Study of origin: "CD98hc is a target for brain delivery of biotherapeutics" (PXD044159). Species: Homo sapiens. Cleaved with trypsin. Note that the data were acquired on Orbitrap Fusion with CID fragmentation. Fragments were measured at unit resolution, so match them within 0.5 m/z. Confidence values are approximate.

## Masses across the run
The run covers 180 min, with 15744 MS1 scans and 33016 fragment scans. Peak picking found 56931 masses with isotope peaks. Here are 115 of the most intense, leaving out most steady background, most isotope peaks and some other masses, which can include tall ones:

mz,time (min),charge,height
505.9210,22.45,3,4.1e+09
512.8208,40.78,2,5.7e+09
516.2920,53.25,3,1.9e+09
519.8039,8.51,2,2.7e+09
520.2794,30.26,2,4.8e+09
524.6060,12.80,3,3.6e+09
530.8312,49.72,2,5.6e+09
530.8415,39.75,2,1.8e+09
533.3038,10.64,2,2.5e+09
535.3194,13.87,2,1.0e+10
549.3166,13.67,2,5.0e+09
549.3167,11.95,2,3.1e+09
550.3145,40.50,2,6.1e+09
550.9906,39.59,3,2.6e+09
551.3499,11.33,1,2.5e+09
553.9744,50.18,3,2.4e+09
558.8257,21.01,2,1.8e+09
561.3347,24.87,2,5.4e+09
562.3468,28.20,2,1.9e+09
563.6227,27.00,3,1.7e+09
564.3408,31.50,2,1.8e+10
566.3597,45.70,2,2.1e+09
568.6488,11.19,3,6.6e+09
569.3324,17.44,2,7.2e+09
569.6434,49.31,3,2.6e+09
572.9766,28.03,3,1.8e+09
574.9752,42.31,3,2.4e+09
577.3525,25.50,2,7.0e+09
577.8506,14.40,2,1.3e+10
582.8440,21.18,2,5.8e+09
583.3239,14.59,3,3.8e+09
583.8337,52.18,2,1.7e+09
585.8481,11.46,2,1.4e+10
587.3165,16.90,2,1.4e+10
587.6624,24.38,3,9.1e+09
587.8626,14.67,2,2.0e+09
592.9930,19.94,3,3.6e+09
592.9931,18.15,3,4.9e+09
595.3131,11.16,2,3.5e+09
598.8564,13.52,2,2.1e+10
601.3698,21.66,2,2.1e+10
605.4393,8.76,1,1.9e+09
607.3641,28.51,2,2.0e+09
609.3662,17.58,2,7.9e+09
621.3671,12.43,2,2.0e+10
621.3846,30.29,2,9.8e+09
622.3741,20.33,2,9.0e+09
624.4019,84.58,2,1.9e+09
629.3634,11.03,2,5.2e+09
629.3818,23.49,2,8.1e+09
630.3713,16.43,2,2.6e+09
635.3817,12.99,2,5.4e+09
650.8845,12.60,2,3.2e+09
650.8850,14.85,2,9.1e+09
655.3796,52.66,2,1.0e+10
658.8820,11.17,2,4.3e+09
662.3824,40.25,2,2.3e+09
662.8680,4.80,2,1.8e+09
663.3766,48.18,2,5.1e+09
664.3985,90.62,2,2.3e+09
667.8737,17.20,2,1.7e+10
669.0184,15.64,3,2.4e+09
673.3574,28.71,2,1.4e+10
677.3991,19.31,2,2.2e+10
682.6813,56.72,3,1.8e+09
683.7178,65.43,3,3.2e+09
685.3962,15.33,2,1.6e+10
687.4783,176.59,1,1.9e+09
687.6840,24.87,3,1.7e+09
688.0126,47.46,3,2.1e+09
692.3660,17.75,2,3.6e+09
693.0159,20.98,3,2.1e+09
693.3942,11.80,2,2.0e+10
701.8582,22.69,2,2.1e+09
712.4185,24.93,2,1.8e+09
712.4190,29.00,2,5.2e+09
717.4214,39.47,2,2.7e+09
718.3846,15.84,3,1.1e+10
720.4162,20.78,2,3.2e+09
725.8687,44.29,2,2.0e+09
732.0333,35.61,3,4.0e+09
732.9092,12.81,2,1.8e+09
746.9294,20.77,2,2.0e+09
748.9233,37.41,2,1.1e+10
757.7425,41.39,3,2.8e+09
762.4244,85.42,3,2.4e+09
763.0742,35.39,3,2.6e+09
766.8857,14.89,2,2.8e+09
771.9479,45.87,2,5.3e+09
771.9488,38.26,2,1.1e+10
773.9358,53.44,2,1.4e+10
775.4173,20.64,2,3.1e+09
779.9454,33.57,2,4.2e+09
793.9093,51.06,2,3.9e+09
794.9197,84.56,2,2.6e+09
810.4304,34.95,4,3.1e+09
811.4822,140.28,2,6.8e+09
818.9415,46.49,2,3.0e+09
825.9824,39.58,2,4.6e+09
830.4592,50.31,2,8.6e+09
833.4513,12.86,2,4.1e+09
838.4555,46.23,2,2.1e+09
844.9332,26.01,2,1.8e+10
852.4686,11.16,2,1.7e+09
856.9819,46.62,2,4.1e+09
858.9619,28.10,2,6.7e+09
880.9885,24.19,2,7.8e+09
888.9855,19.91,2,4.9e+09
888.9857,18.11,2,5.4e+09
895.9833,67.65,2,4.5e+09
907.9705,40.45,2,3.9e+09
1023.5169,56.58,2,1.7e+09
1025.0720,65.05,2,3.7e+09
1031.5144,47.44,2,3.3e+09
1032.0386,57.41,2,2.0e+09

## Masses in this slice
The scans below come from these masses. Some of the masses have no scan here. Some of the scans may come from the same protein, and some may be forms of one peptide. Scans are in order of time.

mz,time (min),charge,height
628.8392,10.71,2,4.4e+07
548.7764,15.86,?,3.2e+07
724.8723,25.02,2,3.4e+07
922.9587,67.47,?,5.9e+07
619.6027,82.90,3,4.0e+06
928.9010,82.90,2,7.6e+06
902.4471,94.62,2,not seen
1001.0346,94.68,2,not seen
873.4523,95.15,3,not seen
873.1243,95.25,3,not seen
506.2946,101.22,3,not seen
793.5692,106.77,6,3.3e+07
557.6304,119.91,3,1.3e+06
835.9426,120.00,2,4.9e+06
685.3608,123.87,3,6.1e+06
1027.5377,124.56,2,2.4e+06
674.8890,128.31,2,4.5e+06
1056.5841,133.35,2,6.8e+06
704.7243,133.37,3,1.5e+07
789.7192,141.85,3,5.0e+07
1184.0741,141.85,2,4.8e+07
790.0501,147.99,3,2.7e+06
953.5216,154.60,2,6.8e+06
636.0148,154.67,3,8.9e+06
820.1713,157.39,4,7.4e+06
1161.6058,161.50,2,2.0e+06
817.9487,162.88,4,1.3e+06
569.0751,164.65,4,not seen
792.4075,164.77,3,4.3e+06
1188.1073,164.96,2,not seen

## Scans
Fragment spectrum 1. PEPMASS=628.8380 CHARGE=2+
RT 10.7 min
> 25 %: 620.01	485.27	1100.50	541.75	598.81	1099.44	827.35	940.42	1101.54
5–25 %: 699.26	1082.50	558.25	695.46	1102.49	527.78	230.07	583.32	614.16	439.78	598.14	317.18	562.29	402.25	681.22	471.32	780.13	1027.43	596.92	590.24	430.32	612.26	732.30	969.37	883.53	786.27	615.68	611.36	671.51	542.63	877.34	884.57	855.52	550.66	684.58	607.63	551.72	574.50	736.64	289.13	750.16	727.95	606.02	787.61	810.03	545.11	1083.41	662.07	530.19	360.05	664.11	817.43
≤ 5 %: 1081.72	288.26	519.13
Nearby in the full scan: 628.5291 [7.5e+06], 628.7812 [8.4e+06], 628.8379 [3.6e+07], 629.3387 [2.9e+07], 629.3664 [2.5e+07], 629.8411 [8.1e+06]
Annotated peaks: 288.26: y2, 289.13: a1, 317.18: b1, 402.25: y3 or a2, 430.32: b2, 485.27: b6++, 530.19: a3, 541.75: b7++, 545.11: y4-NH3, 558.25: b3, 562.29: y4, 620.01: parent-H2O++, 695.46: b4, 699.26: y5, 827.35: y6, 855.52: b5, 940.42: y7, 969.37: b6, 1082.50: b7, 1083.41: b7 isotope
ID: (+229.16)-SIQHC(+57.02)NIR
Confidence: firm, 99%

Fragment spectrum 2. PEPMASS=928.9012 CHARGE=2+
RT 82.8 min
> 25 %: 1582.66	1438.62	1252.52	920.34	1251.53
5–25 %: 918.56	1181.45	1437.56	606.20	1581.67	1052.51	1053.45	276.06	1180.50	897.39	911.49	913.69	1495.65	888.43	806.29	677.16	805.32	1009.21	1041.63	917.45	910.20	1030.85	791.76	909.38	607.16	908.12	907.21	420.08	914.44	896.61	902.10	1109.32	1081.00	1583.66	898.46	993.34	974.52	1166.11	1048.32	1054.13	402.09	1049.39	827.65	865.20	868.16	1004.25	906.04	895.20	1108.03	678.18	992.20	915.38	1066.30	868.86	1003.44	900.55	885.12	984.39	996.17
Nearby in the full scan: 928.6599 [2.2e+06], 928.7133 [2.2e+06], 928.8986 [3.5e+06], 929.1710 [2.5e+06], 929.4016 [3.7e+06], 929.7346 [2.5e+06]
Annotated peaks: 276.06: y2, 402.09: y4-H2O, 420.08: y4, 606.20: y5, 607.16: y5 isotope, 677.16: y6, 678.18: y6 isotope, 805.32: y8, 918.56: y9, 920.34: parent-H2O++, 1052.51: b7, 1109.32: b8, 1180.50: b9, 1251.53: b10, 1252.52: y12, 1437.56: b11, 1581.67: b13
ID: (+229.16)-SQC(+57.02)C(+57.02)SSLGAAWGSPC(+57.02)
Confidence: firm, 99%

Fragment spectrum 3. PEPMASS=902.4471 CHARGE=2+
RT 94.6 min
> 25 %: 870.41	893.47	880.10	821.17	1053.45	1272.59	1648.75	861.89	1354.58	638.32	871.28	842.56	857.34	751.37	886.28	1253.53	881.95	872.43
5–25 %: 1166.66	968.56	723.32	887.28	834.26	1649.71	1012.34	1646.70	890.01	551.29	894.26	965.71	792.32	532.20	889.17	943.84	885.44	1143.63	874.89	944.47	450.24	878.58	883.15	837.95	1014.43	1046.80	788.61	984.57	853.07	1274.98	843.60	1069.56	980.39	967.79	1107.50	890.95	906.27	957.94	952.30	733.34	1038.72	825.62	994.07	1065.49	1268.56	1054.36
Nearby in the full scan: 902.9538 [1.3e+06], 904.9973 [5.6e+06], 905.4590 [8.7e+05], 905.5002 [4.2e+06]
Annotated peaks: 450.24: b2, 532.20: y4, 551.29: b3, 638.32: b4, 723.32: a5, 733.34: b5-H2O, 751.37: b5, 792.32: y6, 870.41: a6, 893.47: parent-H2O++, 906.27: y7, 1053.45: y8, 1054.36: y8 isotope, 1143.63: b8, 1166.66: y9, 1253.53: y10, 1272.59: b9, 1354.58: y11
ID: (+229.16)-GYTSIFNMETQQR
Confidence: firm, 99%

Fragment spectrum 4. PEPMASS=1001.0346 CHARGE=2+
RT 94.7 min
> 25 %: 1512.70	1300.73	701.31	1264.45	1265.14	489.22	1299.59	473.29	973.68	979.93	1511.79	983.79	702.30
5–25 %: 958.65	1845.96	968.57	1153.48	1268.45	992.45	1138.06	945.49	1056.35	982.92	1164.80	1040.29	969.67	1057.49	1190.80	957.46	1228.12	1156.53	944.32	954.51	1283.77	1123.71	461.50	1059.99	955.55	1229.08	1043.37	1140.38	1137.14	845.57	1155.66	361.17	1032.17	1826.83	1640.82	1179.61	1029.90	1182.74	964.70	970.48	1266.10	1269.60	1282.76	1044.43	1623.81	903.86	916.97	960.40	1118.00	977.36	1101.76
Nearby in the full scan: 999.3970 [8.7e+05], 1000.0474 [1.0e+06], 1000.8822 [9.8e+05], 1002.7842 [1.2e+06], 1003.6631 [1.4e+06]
Annotated peaks: 361.17: b1, 489.22: b2, 701.31: b4, 702.30: b4 isotope, 845.57: y7, 944.32: y8, 958.65: b6, 1043.37: y9, 1044.43: y9 isotope, 1155.66: y10-NH3, 1156.53: b8, 1300.73: y11, 1512.70: y13, 1623.81: y14-NH3, 1640.82: y14, 1826.83: b14
ID: (+229.16)-MQPDQQ(+0.98)VVINC(+57.02)AIVR
Confidence: tentative, 50%
Could also be: (+229.16)-MQPDQ(+0.98)QVVINC(+57.02)AIVR (speculative, 15%)
The peaks do not settle the modification site.

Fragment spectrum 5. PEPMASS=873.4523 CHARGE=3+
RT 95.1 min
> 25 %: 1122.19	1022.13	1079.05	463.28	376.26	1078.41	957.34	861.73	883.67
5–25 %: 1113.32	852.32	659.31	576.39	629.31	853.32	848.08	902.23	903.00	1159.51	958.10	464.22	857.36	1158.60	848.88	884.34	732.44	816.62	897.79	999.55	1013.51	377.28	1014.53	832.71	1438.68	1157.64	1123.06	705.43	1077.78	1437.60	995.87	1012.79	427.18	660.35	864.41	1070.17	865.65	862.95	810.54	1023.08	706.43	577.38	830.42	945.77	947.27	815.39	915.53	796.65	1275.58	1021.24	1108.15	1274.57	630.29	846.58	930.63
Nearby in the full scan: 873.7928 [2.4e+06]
Annotated peaks: 376.26: y1, 377.28: y1 isotope, 463.28: y2, 464.22: y2 isotope, 576.39: y3, 577.38: y3 isotope, 629.31: b10-H2O++, 705.43: y4, 884.34: b14++, 957.34: b15++, 1022.13: b16++, 1078.41: b17++, 1122.19: b18++, 1275.58: b10, 1438.68: b11
ID: (+229.16)-Q(+0.98)TTVSNSQQAYQEAFEISK(+229.16)
Confidence: speculative, 30%
Could also be: (+229.16)-QTTVSN(+0.98)SQQAYQEAFEISK(+229.16) (speculative, 25%); (+229.16)-QTTVSNSQQ(+0.98)AYQEAFEISK(+229.16) (speculative, 20%); (+229.16)-QTTVSNSQ(+0.98)QAYQEAFEISK(+229.16) (speculative, 10%)
The peaks do not settle the modification site.

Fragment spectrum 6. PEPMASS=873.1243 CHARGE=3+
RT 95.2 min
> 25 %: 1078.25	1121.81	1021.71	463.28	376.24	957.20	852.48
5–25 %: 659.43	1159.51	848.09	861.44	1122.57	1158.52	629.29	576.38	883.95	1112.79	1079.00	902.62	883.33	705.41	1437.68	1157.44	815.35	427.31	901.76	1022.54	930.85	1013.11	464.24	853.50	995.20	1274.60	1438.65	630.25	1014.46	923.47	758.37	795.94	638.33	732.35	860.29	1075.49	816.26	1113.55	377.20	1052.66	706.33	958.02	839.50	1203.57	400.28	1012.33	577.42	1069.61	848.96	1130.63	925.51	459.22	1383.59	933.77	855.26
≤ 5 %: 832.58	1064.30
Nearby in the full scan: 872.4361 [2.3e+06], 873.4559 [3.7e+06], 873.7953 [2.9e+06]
Annotated peaks: 376.24: y1, 377.20: y1 isotope, 459.22: b2, 463.28: y2, 464.24: y2 isotope, 576.38: y3, 577.42: y3 isotope, 629.29: b10-H2O++ or b10-NH3++, 659.43: b4, 705.41: y4, 706.33: y4 isotope, 848.09: b13++, 852.48: y5, 853.50: y5 isotope, 860.29: b6, 883.33: b14++, 923.47: y6, 957.20: b15++, 1021.71: b16++, 1052.66: y7, 1075.49: b8, 1078.25: b17++, 1112.79: b18-H2O++, 1121.81: b18++, 1130.63: y18++, 1203.57: b9, 1274.60: b10, 1437.68: b11, 1438.65: b11 isotope
ID: (+229.16)-QTTVSNSQQAYQEAFEISK(+229.16)
Confidence: firm, 99%

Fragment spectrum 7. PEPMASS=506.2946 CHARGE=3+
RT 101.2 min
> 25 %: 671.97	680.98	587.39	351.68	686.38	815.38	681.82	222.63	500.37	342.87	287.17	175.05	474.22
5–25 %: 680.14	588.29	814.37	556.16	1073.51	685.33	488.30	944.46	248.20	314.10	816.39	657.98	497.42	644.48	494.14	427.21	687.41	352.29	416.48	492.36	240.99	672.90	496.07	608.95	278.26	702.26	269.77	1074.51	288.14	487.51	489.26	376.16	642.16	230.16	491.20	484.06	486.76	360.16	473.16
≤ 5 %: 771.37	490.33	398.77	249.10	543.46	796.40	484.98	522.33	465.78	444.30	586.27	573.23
Annotated peaks: 175.05: y1, 222.63: y3++, 287.17: y4++, 314.10: y2-NH3, 351.68: y5++, 416.48: y6++, 427.21: y3-NH3, 444.30: y3, 465.78: y7++, 474.22: b2, 500.37: parent-H2O+++, 522.33: y8++, 556.16: y4-NH3, 573.23: y4, 587.39: b3, 588.29: b3 isotope, 671.97: b9++, 685.33: y5-NH3, 686.38: b4, 687.41: b4 isotope, 702.26: y5, 814.37: y6-NH3, 815.38: b5, 816.39: b5 isotope, 944.46: b6, 1073.51: b7, 1074.51: b7 isotope
ID: (+229.16)-LMLVEEELRR
Confidence: firm, 99%

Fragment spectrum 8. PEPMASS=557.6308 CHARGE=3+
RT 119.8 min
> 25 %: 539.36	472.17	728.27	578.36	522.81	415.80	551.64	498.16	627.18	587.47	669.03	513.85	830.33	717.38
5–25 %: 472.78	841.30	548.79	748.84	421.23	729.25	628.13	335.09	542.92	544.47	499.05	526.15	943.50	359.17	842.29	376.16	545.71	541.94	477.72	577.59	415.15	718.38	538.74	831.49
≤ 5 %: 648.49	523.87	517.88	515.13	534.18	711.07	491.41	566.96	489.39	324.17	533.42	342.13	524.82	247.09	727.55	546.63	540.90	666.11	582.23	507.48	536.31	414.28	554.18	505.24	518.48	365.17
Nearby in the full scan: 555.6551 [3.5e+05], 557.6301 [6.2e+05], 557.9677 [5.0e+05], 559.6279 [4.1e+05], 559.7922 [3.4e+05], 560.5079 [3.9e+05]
Annotated peaks: 335.09: y2, 415.80: b6++, 421.23: y6++, 472.17: b7++, 477.72: y7++, 498.16: y3, 499.05: y3 isotope, 513.85: b8-H2O++, 522.81: b8++, 536.31: b4-H2O, 551.64: parent-H2O+++, 578.36: b9-H2O++, 587.47: b9++, 627.18: y4, 628.13: y4 isotope, 669.03: b10++, 717.38: b5, 718.38: b5 isotope, 728.27: y5, 729.25: y5 isotope, 748.84: b11++, 830.33: b6, 831.49: b6 isotope, 841.30: y6, 842.29: y6 isotope, 943.50: b7
ID: (+229.16)-GGPIYIITEYC(+57.02)R
Confidence: firm, 99%

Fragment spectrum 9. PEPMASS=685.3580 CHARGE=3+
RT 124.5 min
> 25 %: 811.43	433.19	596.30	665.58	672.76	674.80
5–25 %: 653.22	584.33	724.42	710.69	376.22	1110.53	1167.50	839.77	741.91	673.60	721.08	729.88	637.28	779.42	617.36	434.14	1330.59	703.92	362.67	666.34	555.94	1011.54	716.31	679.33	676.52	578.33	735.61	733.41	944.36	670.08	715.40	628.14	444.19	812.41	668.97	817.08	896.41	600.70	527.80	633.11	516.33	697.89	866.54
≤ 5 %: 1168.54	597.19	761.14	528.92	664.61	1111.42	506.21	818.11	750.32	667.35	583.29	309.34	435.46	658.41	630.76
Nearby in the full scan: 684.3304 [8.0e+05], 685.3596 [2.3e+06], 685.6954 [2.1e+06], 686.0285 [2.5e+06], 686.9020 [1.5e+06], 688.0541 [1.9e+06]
Annotated peaks: 362.67: y4++, 376.22: y1, 433.19: y2, 434.14: y2 isotope, 444.19: y5++, 506.21: b6++, 555.94: b7++, 578.33: y3-H2O, 584.33: b8++, 596.30: y3, 597.19: y3 isotope, 665.58: b9++, 715.40: b4-H2O, 716.31: b4-NH3, 721.08: b10-H2O++, 724.42: y4, 729.88: b10++, 733.41: b4, 811.43: b11++, 839.77: b12++ or y12++, 896.41: b5, 944.36: y6, 1011.54: b6, 1110.53: b7, 1111.42: b7 isotope, 1167.50: b8, 1168.54: b8 isotope, 1330.59: b9
ID: (+229.16)-FDQIYDVGYQYGK(+229.16)
Confidence: firm, 99%

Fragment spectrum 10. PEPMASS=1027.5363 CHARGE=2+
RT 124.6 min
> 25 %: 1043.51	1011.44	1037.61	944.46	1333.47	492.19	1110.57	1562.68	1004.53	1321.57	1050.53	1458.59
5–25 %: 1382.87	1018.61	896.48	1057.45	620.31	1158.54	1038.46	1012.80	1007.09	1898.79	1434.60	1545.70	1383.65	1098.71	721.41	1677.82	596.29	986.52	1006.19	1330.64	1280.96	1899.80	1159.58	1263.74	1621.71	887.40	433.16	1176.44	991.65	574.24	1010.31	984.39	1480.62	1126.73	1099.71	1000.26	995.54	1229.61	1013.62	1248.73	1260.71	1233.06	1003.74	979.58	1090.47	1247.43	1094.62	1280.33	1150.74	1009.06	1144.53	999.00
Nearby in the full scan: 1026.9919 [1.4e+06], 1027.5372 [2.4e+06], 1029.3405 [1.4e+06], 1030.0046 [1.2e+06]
The same neutral mass as scan 9, in a different charge state and at about the same time. Recurring here: that scan's b5, b6, b7, b9, y2, y3 and y6.
Annotated peaks: 433.16: y2, 492.19: b2, 596.29: y3, 620.31: b3, 887.40: y5, 896.48: b5, 944.46: y6, 1011.44: b6, 1018.61: parent-H2O++, 1043.51: y7, 1110.57: b7, 1158.54: y8, 1159.58: y8 isotope, 1321.57: y9, 1330.64: b9, 1434.60: y10, 1458.59: b10, 1545.70: y11-NH3, 1562.68: y11, 1621.71: b11, 1677.82: y12
ID: (+229.16)-FDQIYDVGYQYGK(+229.16)
Confidence: firm, 99%

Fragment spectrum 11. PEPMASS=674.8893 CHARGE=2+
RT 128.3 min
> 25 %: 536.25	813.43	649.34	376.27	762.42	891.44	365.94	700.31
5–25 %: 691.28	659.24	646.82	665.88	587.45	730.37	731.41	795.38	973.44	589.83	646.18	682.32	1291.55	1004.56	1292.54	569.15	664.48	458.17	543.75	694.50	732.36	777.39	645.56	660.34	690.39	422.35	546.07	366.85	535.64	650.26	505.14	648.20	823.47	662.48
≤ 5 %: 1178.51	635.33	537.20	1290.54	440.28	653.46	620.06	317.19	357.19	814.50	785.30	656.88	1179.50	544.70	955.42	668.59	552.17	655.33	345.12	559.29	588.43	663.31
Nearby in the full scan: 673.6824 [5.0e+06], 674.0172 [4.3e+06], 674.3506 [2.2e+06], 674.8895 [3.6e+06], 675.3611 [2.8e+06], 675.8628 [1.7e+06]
Annotated peaks: 317.19: a4, 345.12: b4, 376.27: y1, 440.28: b5-H2O, 458.17: b5, 536.25: y2, 537.20: y2 isotope, 569.15: b6-H2O, 649.34: y3, 650.26: y3 isotope, 665.88: parent-H2O++, 682.32: b7-H2O, 700.31: b7, 762.42: y4, 795.38: b8-H2O, 813.43: b8, 814.50: b8 isotope, 891.44: y5, 955.42: b9-H2O, 973.44: b9, 1004.56: y6
ID: SSGLLELIC(+57.02)K(+229.16)
Confidence: firm, 99%

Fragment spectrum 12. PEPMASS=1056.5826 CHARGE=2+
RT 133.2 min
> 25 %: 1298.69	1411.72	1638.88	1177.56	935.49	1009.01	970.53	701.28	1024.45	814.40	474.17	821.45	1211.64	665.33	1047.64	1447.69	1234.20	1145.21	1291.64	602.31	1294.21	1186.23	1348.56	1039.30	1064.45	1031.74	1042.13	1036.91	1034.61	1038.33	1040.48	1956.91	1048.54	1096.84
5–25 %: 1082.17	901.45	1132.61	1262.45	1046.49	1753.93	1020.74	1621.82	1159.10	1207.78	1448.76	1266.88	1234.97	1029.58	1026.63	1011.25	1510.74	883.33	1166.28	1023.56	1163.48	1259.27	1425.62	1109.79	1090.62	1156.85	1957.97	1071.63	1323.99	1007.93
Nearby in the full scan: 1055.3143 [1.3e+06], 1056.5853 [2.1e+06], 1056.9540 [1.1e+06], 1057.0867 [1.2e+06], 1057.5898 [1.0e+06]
Annotated peaks: 474.17: b2, 602.31: b3, 665.33: y4, 701.28: b4, 814.40: b5, 821.45: y6, 883.33: b6-H2O, 901.45: b6, 935.49: y7, 1046.49: b7-H2O, 1047.64: parent-H2O++, 1048.54: y8, 1064.45: b7, 1177.56: b8, 1211.64: y9, 1291.64: b9, 1298.69: y10, 1348.56: b10, 1411.72: y11, 1447.69: b11, 1448.76: b11 isotope, 1510.74: y12, 1621.82: y13-NH3 or a13, 1638.88: y13, 1753.93: y14
ID: (+229.16)-EDQVLSYINGVTTSK(+229.16)
Confidence: firm, 99%

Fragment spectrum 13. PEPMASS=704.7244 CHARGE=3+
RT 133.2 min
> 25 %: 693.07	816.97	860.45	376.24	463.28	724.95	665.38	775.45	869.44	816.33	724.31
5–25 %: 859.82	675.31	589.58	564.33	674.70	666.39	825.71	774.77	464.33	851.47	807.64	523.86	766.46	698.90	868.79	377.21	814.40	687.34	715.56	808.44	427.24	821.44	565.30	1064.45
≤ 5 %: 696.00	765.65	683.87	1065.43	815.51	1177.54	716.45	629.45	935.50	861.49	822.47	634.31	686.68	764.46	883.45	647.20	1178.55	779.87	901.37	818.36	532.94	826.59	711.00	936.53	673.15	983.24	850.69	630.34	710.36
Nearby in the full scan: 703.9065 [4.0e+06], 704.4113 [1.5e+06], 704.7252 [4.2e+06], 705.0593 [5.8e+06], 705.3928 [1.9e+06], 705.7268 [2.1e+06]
The same neutral mass as scan 12, at another charge and at about the same time. Shared peaks include scan 12's b5, b6, b7, b8, y4, y6 and y7.
Annotated peaks: 376.24: y1, 377.21: y1 isotope, 463.28: y2, 464.33: y2 isotope, 523.86: b7-H2O++, 532.94: b7++, 564.33: y3, 565.30: y3 isotope, 589.58: b8++, 665.38: y4, 666.39: y4 isotope, 675.31: b10++, 698.90: parent-H2O+++, 724.31: b11++, 764.46: y5, 774.77: b12++, 814.40: b5, 815.51: b5 isotope, 816.33: b13-H2O++, 821.44: y6, 822.47: y6 isotope, 825.71: b13++, 859.82: b14-H2O++, 868.79: b14++ or y14-H2O++, 883.45: b6-H2O, 901.37: b6, 935.50: y7, 936.53: y7 isotope, 1064.45: b7, 1065.43: b7 isotope, 1177.54: b8, 1178.55: b8 isotope
ID: (+229.16)-EDQVLSYINGVTTSK(+229.16)
Confidence: firm, 99%

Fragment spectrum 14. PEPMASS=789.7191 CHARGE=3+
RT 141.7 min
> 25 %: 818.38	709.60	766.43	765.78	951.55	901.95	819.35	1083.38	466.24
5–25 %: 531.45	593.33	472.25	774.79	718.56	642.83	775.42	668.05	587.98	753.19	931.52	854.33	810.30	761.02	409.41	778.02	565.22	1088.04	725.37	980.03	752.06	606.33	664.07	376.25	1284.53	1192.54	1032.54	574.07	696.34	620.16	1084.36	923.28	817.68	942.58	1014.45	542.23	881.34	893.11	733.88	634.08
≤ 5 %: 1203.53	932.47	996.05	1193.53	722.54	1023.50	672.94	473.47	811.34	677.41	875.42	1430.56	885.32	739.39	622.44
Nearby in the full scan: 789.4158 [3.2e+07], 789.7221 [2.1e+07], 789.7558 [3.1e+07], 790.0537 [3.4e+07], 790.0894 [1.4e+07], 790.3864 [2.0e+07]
Annotated peaks: 409.41: y3, 466.24: y4, 472.25: b2, 542.23: y9++, 565.22: y5, 593.33: b9++, 620.16: y11++, 642.83: b10++, 677.41: y12++, 696.34: y6, 725.37: b5, 810.30: y7, 811.34: y7 isotope, 885.32: b6, 893.11: b14-H2O++, 901.95: b14++, 923.28: y8, 942.58: b15-H2O++, 951.55: b15++, 980.03: b16++, 996.05: y18-H2O++, 1014.45: b7, 1023.50: b17++, 1083.38: y9, 1084.36: y9 isotope, 1088.04: b18-H2O++, 1284.53: b10
ID: (+229.16)-EIPGVC(+57.02)ENGVC(+57.02)INMVGSFR
Confidence: firm, 99%

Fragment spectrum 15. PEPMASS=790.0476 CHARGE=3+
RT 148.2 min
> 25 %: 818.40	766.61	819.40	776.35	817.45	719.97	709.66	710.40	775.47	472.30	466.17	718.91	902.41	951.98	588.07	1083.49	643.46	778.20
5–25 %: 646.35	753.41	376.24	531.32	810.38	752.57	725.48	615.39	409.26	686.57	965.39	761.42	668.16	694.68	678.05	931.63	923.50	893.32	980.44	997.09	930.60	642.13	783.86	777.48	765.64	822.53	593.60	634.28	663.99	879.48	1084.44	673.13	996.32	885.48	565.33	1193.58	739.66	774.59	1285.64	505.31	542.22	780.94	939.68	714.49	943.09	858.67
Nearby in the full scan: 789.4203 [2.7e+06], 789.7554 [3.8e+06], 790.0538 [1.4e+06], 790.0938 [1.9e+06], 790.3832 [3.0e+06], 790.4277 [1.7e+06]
Relative to scan 14, the neutral mass is about 0.99 Da heavier. Recurring here: scan 14's b16++, y3, y4, y5, y7, y8, y9 and y9++.
Annotated peaks: 409.26: y3, 466.17: y4, 472.30: b2, 542.22: y9++, 565.33: y5, 634.28: b10-H2O++, 643.46: b10++, 678.05: y12++, 714.49: b11-H2O++, 725.48: b5, 810.38: y7, 822.53: y14++, 885.48: b6, 902.41: b14++, 923.50: y8, 943.09: b15-H2O++, 951.98: b15++, 980.44: b16++, 1083.49: y9, 1084.44: y9 isotope, 1285.64: b10
ID: (+229.16)-EIPGVC(+57.02)EN(+0.98)GVC(+57.02)INMVGSFR
Confidence: good, 95%

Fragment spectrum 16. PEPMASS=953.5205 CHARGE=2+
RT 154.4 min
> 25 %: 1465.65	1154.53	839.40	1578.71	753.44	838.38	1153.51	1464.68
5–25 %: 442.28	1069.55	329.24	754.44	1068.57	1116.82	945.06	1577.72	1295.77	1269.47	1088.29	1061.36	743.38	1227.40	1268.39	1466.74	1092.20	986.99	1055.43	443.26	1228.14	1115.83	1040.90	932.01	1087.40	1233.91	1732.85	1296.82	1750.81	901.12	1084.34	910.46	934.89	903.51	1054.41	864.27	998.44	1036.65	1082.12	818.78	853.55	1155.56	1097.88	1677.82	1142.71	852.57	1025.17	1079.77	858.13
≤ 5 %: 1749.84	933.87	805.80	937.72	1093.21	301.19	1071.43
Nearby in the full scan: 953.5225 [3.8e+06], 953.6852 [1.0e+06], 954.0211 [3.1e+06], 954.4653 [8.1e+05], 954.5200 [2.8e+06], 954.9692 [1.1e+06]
Annotated peaks: 301.19: a1, 329.24: b1, 442.28: b2, 443.26: b2 isotope, 753.44: b5, 754.44: b5 isotope, 838.38: y6, 852.57: b6, 1054.41: y8, 1068.57: b8, 1153.51: y9, 1464.68: y12, 1577.72: y13
ID: (+229.16)-VLPVN(+0.98)VTDYC(+57.02)QLVR
Confidence: fair, 80%

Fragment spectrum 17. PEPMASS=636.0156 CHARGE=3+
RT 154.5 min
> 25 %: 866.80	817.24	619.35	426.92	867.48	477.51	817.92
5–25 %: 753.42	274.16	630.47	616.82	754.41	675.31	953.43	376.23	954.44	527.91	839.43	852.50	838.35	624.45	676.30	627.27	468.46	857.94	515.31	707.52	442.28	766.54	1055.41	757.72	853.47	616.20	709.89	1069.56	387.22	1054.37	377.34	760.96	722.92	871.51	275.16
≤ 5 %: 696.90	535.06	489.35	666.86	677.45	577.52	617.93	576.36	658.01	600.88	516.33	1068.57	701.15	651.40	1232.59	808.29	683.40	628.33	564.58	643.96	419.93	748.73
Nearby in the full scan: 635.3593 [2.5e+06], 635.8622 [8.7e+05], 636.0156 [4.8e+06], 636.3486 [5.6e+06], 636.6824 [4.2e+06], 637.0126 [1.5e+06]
Annotated peaks: 274.16: y2, 387.22: y3, 426.92: b6++, 442.28: b2, 468.46: b7-H2O++ or y7-H2O++, 477.51: b7++ or y7++, 515.31: y4, 527.91: y8++, 616.82: b9++, 675.31: y5, 753.42: b5, 817.24: b12++, 838.35: y6, 852.50: b6, 853.47: b6 isotope, 857.94: b13-H2O++ or b13-NH3++, 866.80: b13++, 953.43: y7, 1054.37: y8, 1068.57: b8
ID: (+229.16)-VLPVN(+0.98)VTDYC(+57.02)QLVR
Confidence: good, 95%

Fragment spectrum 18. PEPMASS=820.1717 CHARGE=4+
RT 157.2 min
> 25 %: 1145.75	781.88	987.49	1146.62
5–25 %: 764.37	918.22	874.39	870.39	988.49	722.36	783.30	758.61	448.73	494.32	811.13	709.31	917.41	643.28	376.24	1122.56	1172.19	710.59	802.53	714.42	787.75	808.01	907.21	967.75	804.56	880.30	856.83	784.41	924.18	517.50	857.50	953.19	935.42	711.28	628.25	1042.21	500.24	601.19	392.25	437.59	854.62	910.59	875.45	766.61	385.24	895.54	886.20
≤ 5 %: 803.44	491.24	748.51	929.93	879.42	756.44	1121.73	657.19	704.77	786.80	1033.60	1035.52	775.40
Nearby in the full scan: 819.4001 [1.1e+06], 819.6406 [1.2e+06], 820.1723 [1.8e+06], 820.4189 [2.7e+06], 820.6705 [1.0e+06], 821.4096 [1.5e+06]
Annotated peaks: 385.24: y3, 494.32: b7++, 500.24: y4, 601.19: b4, 628.25: y5, 714.42: b5, 722.36: b11++, 756.44: y6, 870.39: y7, 874.39: b6, 875.45: b6 isotope, 917.41: y17++, 953.19: y18++, 987.49: b7, 988.49: b7 isotope, 1145.75: y21++
ID: (+229.16)-DAQGLC(+57.02)IPC(+57.02)QAGEPGLLVGQINQQDPLR isolated at M+1
Confidence: good, 85%

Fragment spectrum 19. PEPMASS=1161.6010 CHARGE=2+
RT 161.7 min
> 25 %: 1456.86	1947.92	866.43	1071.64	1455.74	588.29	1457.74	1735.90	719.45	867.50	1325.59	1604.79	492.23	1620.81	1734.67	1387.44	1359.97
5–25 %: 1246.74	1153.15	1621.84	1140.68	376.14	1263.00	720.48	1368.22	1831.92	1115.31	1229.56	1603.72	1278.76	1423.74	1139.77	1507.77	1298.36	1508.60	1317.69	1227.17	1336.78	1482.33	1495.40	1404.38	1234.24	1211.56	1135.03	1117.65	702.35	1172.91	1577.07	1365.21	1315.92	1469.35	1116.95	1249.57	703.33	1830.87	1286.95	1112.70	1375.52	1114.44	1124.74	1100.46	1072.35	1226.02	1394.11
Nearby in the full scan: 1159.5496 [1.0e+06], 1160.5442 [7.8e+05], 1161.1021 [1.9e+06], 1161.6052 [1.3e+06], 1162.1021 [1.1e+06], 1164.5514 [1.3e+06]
Annotated peaks: 376.14: y1, 492.23: b2, 588.29: y3, 702.35: y4 or b4-NH3, 719.45: b4, 720.48: b4 isotope, 866.43: b5, 867.50: b5 isotope, 1456.86: y10, 1457.74: y10 isotope, 1507.77: b10, 1508.60: b10 isotope, 1603.72: y11, 1620.81: b11, 1621.84: b11 isotope, 1734.67: b12, 1830.87: y13, 1831.92: b13
ID: (+229.16)-FDVQFPEN(+0.98)NWINPDK(+229.16)
Confidence: speculative, 35%
Could also be: (+229.16)-FDVQ(+0.98)FPENNWINPDK(+229.16) (speculative, 25%); (+229.16)-FDVQFPENN(+0.98)WINPDK(+229.16) (speculative, 15%)
The peaks do not settle the modification site.

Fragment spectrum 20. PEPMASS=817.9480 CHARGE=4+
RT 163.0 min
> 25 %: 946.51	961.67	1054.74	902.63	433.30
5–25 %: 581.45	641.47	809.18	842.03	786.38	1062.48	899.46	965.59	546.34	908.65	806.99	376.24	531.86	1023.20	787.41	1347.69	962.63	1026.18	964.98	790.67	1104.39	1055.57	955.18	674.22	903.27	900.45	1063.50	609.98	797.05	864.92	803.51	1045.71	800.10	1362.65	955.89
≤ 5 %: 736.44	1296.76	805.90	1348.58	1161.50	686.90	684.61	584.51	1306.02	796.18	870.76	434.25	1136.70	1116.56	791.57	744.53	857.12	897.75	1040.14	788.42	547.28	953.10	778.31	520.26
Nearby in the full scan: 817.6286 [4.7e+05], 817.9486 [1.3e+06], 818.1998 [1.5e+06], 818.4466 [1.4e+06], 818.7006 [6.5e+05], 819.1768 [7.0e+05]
Annotated peaks: 376.24: y1, 433.30: y2, 434.25: y2 isotope, 531.86: b7++, 546.34: y3, 547.28: y3 isotope, 581.45: b8++, 584.51: b3, 641.47: y16+++ or y4-H2O, 786.38: y6-NH3, 787.41: y6-NH3 isotope, 803.51: y6, 806.99: y13++, 899.46: b6, 900.45: b6 isotope, 961.67: y16++, 1023.20: b16++, 1026.18: y17++, 1054.74: y18++, 1062.48: b7, 1063.50: b7 isotope, 1136.70: b18++, 1347.69: b10, 1348.58: b10 isotope
ID: (+229.16)-QLIEEGYVGEPLVC(+57.02)EVQVHGGSLLGK(+229.16)
Confidence: firm, 99%

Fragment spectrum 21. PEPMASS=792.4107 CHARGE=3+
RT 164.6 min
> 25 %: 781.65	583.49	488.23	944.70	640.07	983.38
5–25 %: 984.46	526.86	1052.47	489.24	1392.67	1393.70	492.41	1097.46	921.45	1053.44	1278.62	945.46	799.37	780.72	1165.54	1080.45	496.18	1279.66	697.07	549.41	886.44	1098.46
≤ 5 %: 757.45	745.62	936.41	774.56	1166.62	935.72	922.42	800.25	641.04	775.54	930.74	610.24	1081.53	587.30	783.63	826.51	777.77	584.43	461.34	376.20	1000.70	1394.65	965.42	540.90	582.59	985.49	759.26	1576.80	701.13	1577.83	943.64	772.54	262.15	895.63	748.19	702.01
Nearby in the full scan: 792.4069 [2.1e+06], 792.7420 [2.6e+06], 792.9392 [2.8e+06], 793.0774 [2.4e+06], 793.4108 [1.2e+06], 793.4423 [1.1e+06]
Annotated peaks: 262.15: y2, 488.23: y4, 489.24: y4 isotope, 492.41: y9++, 526.86: b8++, 549.41: y10++, 583.49: b9++, 587.30: y5, 640.07: b10++, 799.37: y7, 800.25: y7 isotope, 886.44: y8, 921.45: b7, 922.42: b7 isotope, 944.70: b16++, 965.42: y9-H2O, 983.38: y9, 984.46: y9 isotope, 1052.47: b8, 1053.44: b8 isotope, 1080.45: y10-NH3, 1081.53: y10-NH3 isotope, 1097.46: y10, 1098.46: y10 isotope, 1165.54: b9, 1166.62: b9 isotope, 1278.62: b10, 1279.66: b10 isotope, 1392.67: b11, 1393.70: b11 isotope, 1576.80: b13, 1577.83: b13 isotope
ID: (+229.16)-TGLSDAFMILNPSPDVPESR
Confidence: firm, 99%

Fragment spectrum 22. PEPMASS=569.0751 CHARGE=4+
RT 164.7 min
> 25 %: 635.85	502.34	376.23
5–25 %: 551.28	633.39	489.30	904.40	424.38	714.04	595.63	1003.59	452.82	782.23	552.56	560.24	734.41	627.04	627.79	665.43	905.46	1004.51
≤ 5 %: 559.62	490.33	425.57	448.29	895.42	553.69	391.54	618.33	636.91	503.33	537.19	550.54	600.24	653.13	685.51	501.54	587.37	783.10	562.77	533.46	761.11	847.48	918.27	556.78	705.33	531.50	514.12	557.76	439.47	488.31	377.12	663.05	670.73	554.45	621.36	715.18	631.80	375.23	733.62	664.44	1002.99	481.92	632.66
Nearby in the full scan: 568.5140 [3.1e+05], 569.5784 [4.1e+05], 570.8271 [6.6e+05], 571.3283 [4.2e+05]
Annotated peaks: 376.23: y1, 377.12: y1 isotope, 424.38: b5++, 452.82: b6++, 488.31: b2-H2O, 489.30: y2, 490.33: y2 isotope, 502.34: b7++, 551.28: b8++, 587.37: y9++, 618.33: y3, 635.85: y10++, 685.51: y11++, 714.04: y12++, 734.41: b4, 847.48: b5, 904.40: b6, 905.46: b6 isotope, 1003.59: b7, 1004.51: b7 isotope
ID: (+229.16)-LYDILGVPPGASENELK(+229.16)
Confidence: firm, 99%

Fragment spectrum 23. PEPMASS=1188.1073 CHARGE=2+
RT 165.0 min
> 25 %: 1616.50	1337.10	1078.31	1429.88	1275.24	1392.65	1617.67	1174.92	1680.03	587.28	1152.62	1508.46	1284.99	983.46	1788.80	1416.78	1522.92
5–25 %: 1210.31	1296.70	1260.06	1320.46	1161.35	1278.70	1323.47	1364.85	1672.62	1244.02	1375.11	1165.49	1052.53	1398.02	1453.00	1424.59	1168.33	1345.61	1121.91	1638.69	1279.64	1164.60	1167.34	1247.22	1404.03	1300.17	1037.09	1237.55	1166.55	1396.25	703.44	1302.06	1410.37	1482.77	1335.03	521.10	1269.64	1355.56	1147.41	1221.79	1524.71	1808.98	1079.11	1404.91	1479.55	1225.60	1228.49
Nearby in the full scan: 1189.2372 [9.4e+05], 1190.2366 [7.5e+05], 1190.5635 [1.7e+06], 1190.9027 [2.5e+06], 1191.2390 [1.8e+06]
Same neutral mass as scan 21, in a different charge state and at about the same time. Recurring here: that scan's b8, b9, b10, b11, y5 and y9.
Annotated peaks: 587.28: y5, 703.44: b5, 983.46: y9, 1052.53: b8, 1147.41: b9-H2O, 1165.49: b9, 1166.55: b9 isotope, 1210.31: y11, 1278.70: b10, 1279.64: b10 isotope, 1323.47: y12, 1392.65: b11, 1672.62: y15, 1788.80: b15
ID: (+229.16)-TGLSDAFMILNPSPDVPESR
Confidence: good, 90%

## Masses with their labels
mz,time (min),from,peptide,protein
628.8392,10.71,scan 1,(+229.16)-SIQHC(+57.02)NIR,FBN1
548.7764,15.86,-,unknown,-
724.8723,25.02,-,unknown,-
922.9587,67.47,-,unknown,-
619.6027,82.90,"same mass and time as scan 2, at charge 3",(+229.16)-SQC(+57.02)C(+57.02)SSLGAAWGSPC(+57.02),FBN1
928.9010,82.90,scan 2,(+229.16)-SQC(+57.02)C(+57.02)SSLGAAWGSPC(+57.02),FBN1
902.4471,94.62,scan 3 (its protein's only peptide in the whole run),(+229.16)-GYTSIFNMETQQR,STRN (rests on one peptide)
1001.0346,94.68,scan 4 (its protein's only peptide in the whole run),(+229.16)-MQPDQQ(+0.98)VVINC(+57.02)AIVR (uncertain),"VASP, if the peptide is right (rests on one peptide)"
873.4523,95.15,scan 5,(+229.16)-Q(+0.98)TTVSNSQQAYQEAFEISK(+229.16) (site uncertain),YWHAB
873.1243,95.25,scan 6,(+229.16)-QTTVSNSQQAYQEAFEISK(+229.16),YWHAB
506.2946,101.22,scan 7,(+229.16)-LMLVEEELRR,SYNGAP1
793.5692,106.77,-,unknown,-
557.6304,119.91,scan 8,(+229.16)-GGPIYIITEYC(+57.02)R,PDGFRB
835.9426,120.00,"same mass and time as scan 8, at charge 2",(+229.16)-GGPIYIITEYC(+57.02)R,PDGFRB
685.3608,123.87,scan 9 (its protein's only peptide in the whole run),(+229.16)-FDQIYDVGYQYGK(+229.16),PNPLA6 (rests on one peptide)
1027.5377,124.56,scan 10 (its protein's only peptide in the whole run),(+229.16)-FDQIYDVGYQYGK(+229.16),PNPLA6 (rests on one peptide)
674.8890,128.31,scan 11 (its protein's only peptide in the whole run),SSGLLELIC(+57.02)K(+229.16),CALHM5 (rests on one peptide)
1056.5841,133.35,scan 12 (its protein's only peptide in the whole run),(+229.16)-EDQVLSYINGVTTSK(+229.16),ESAM (rests on one peptide)
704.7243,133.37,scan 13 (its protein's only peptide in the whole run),(+229.16)-EDQVLSYINGVTTSK(+229.16),ESAM (rests on one peptide)
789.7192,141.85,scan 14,(+229.16)-EIPGVC(+57.02)ENGVC(+57.02)INMVGSFR,FBN1
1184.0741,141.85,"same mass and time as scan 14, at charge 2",(+229.16)-EIPGVC(+57.02)ENGVC(+57.02)INMVGSFR,FBN1
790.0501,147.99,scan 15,(+229.16)-EIPGVC(+57.02)EN(+0.98)GVC(+57.02)INMVGSFR,FBN1
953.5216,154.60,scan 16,(+229.16)-VLPVN(+0.98)VTDYC(+57.02)QLVR (uncertain),"FBN1, if the peptide is right"
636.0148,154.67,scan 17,(+229.16)-VLPVN(+0.98)VTDYC(+57.02)QLVR,FBN1
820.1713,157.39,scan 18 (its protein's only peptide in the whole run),(+229.16)-DAQGLC(+57.02)IPC(+57.02)QAGEPGLLVGQINQQDPLR isolated at M+1,SLC27A1 (rests on one peptide)
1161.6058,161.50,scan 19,(+229.16)-FDVQFPEN(+0.98)NWINPDK(+229.16) (only a guess),"DNAJA2, if the peptide is right"
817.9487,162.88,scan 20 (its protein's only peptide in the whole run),(+229.16)-QLIEEGYVGEPLVC(+57.02)EVQVHGGSLLGK(+229.16),GFOD1 (rests on one peptide)
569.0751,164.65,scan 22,(+229.16)-LYDILGVPPGASENELK(+229.16),DNAJA2
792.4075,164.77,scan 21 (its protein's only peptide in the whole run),(+229.16)-TGLSDAFMILNPSPDVPESR,PLXDC1 (rests on one peptide)
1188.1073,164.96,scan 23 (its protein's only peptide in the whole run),(+229.16)-TGLSDAFMILNPSPDVPESR,PLXDC1 (rests on one peptide)

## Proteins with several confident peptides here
- Scans 1, 2, 14, 15 and 17: 4 peptides of Fibrillin-1 (FBN1, P35555). These scans cover residues 115-122, 444-457, 873-887 and 1772-1790 of its 2871 residues. Scan 16 may belong here too.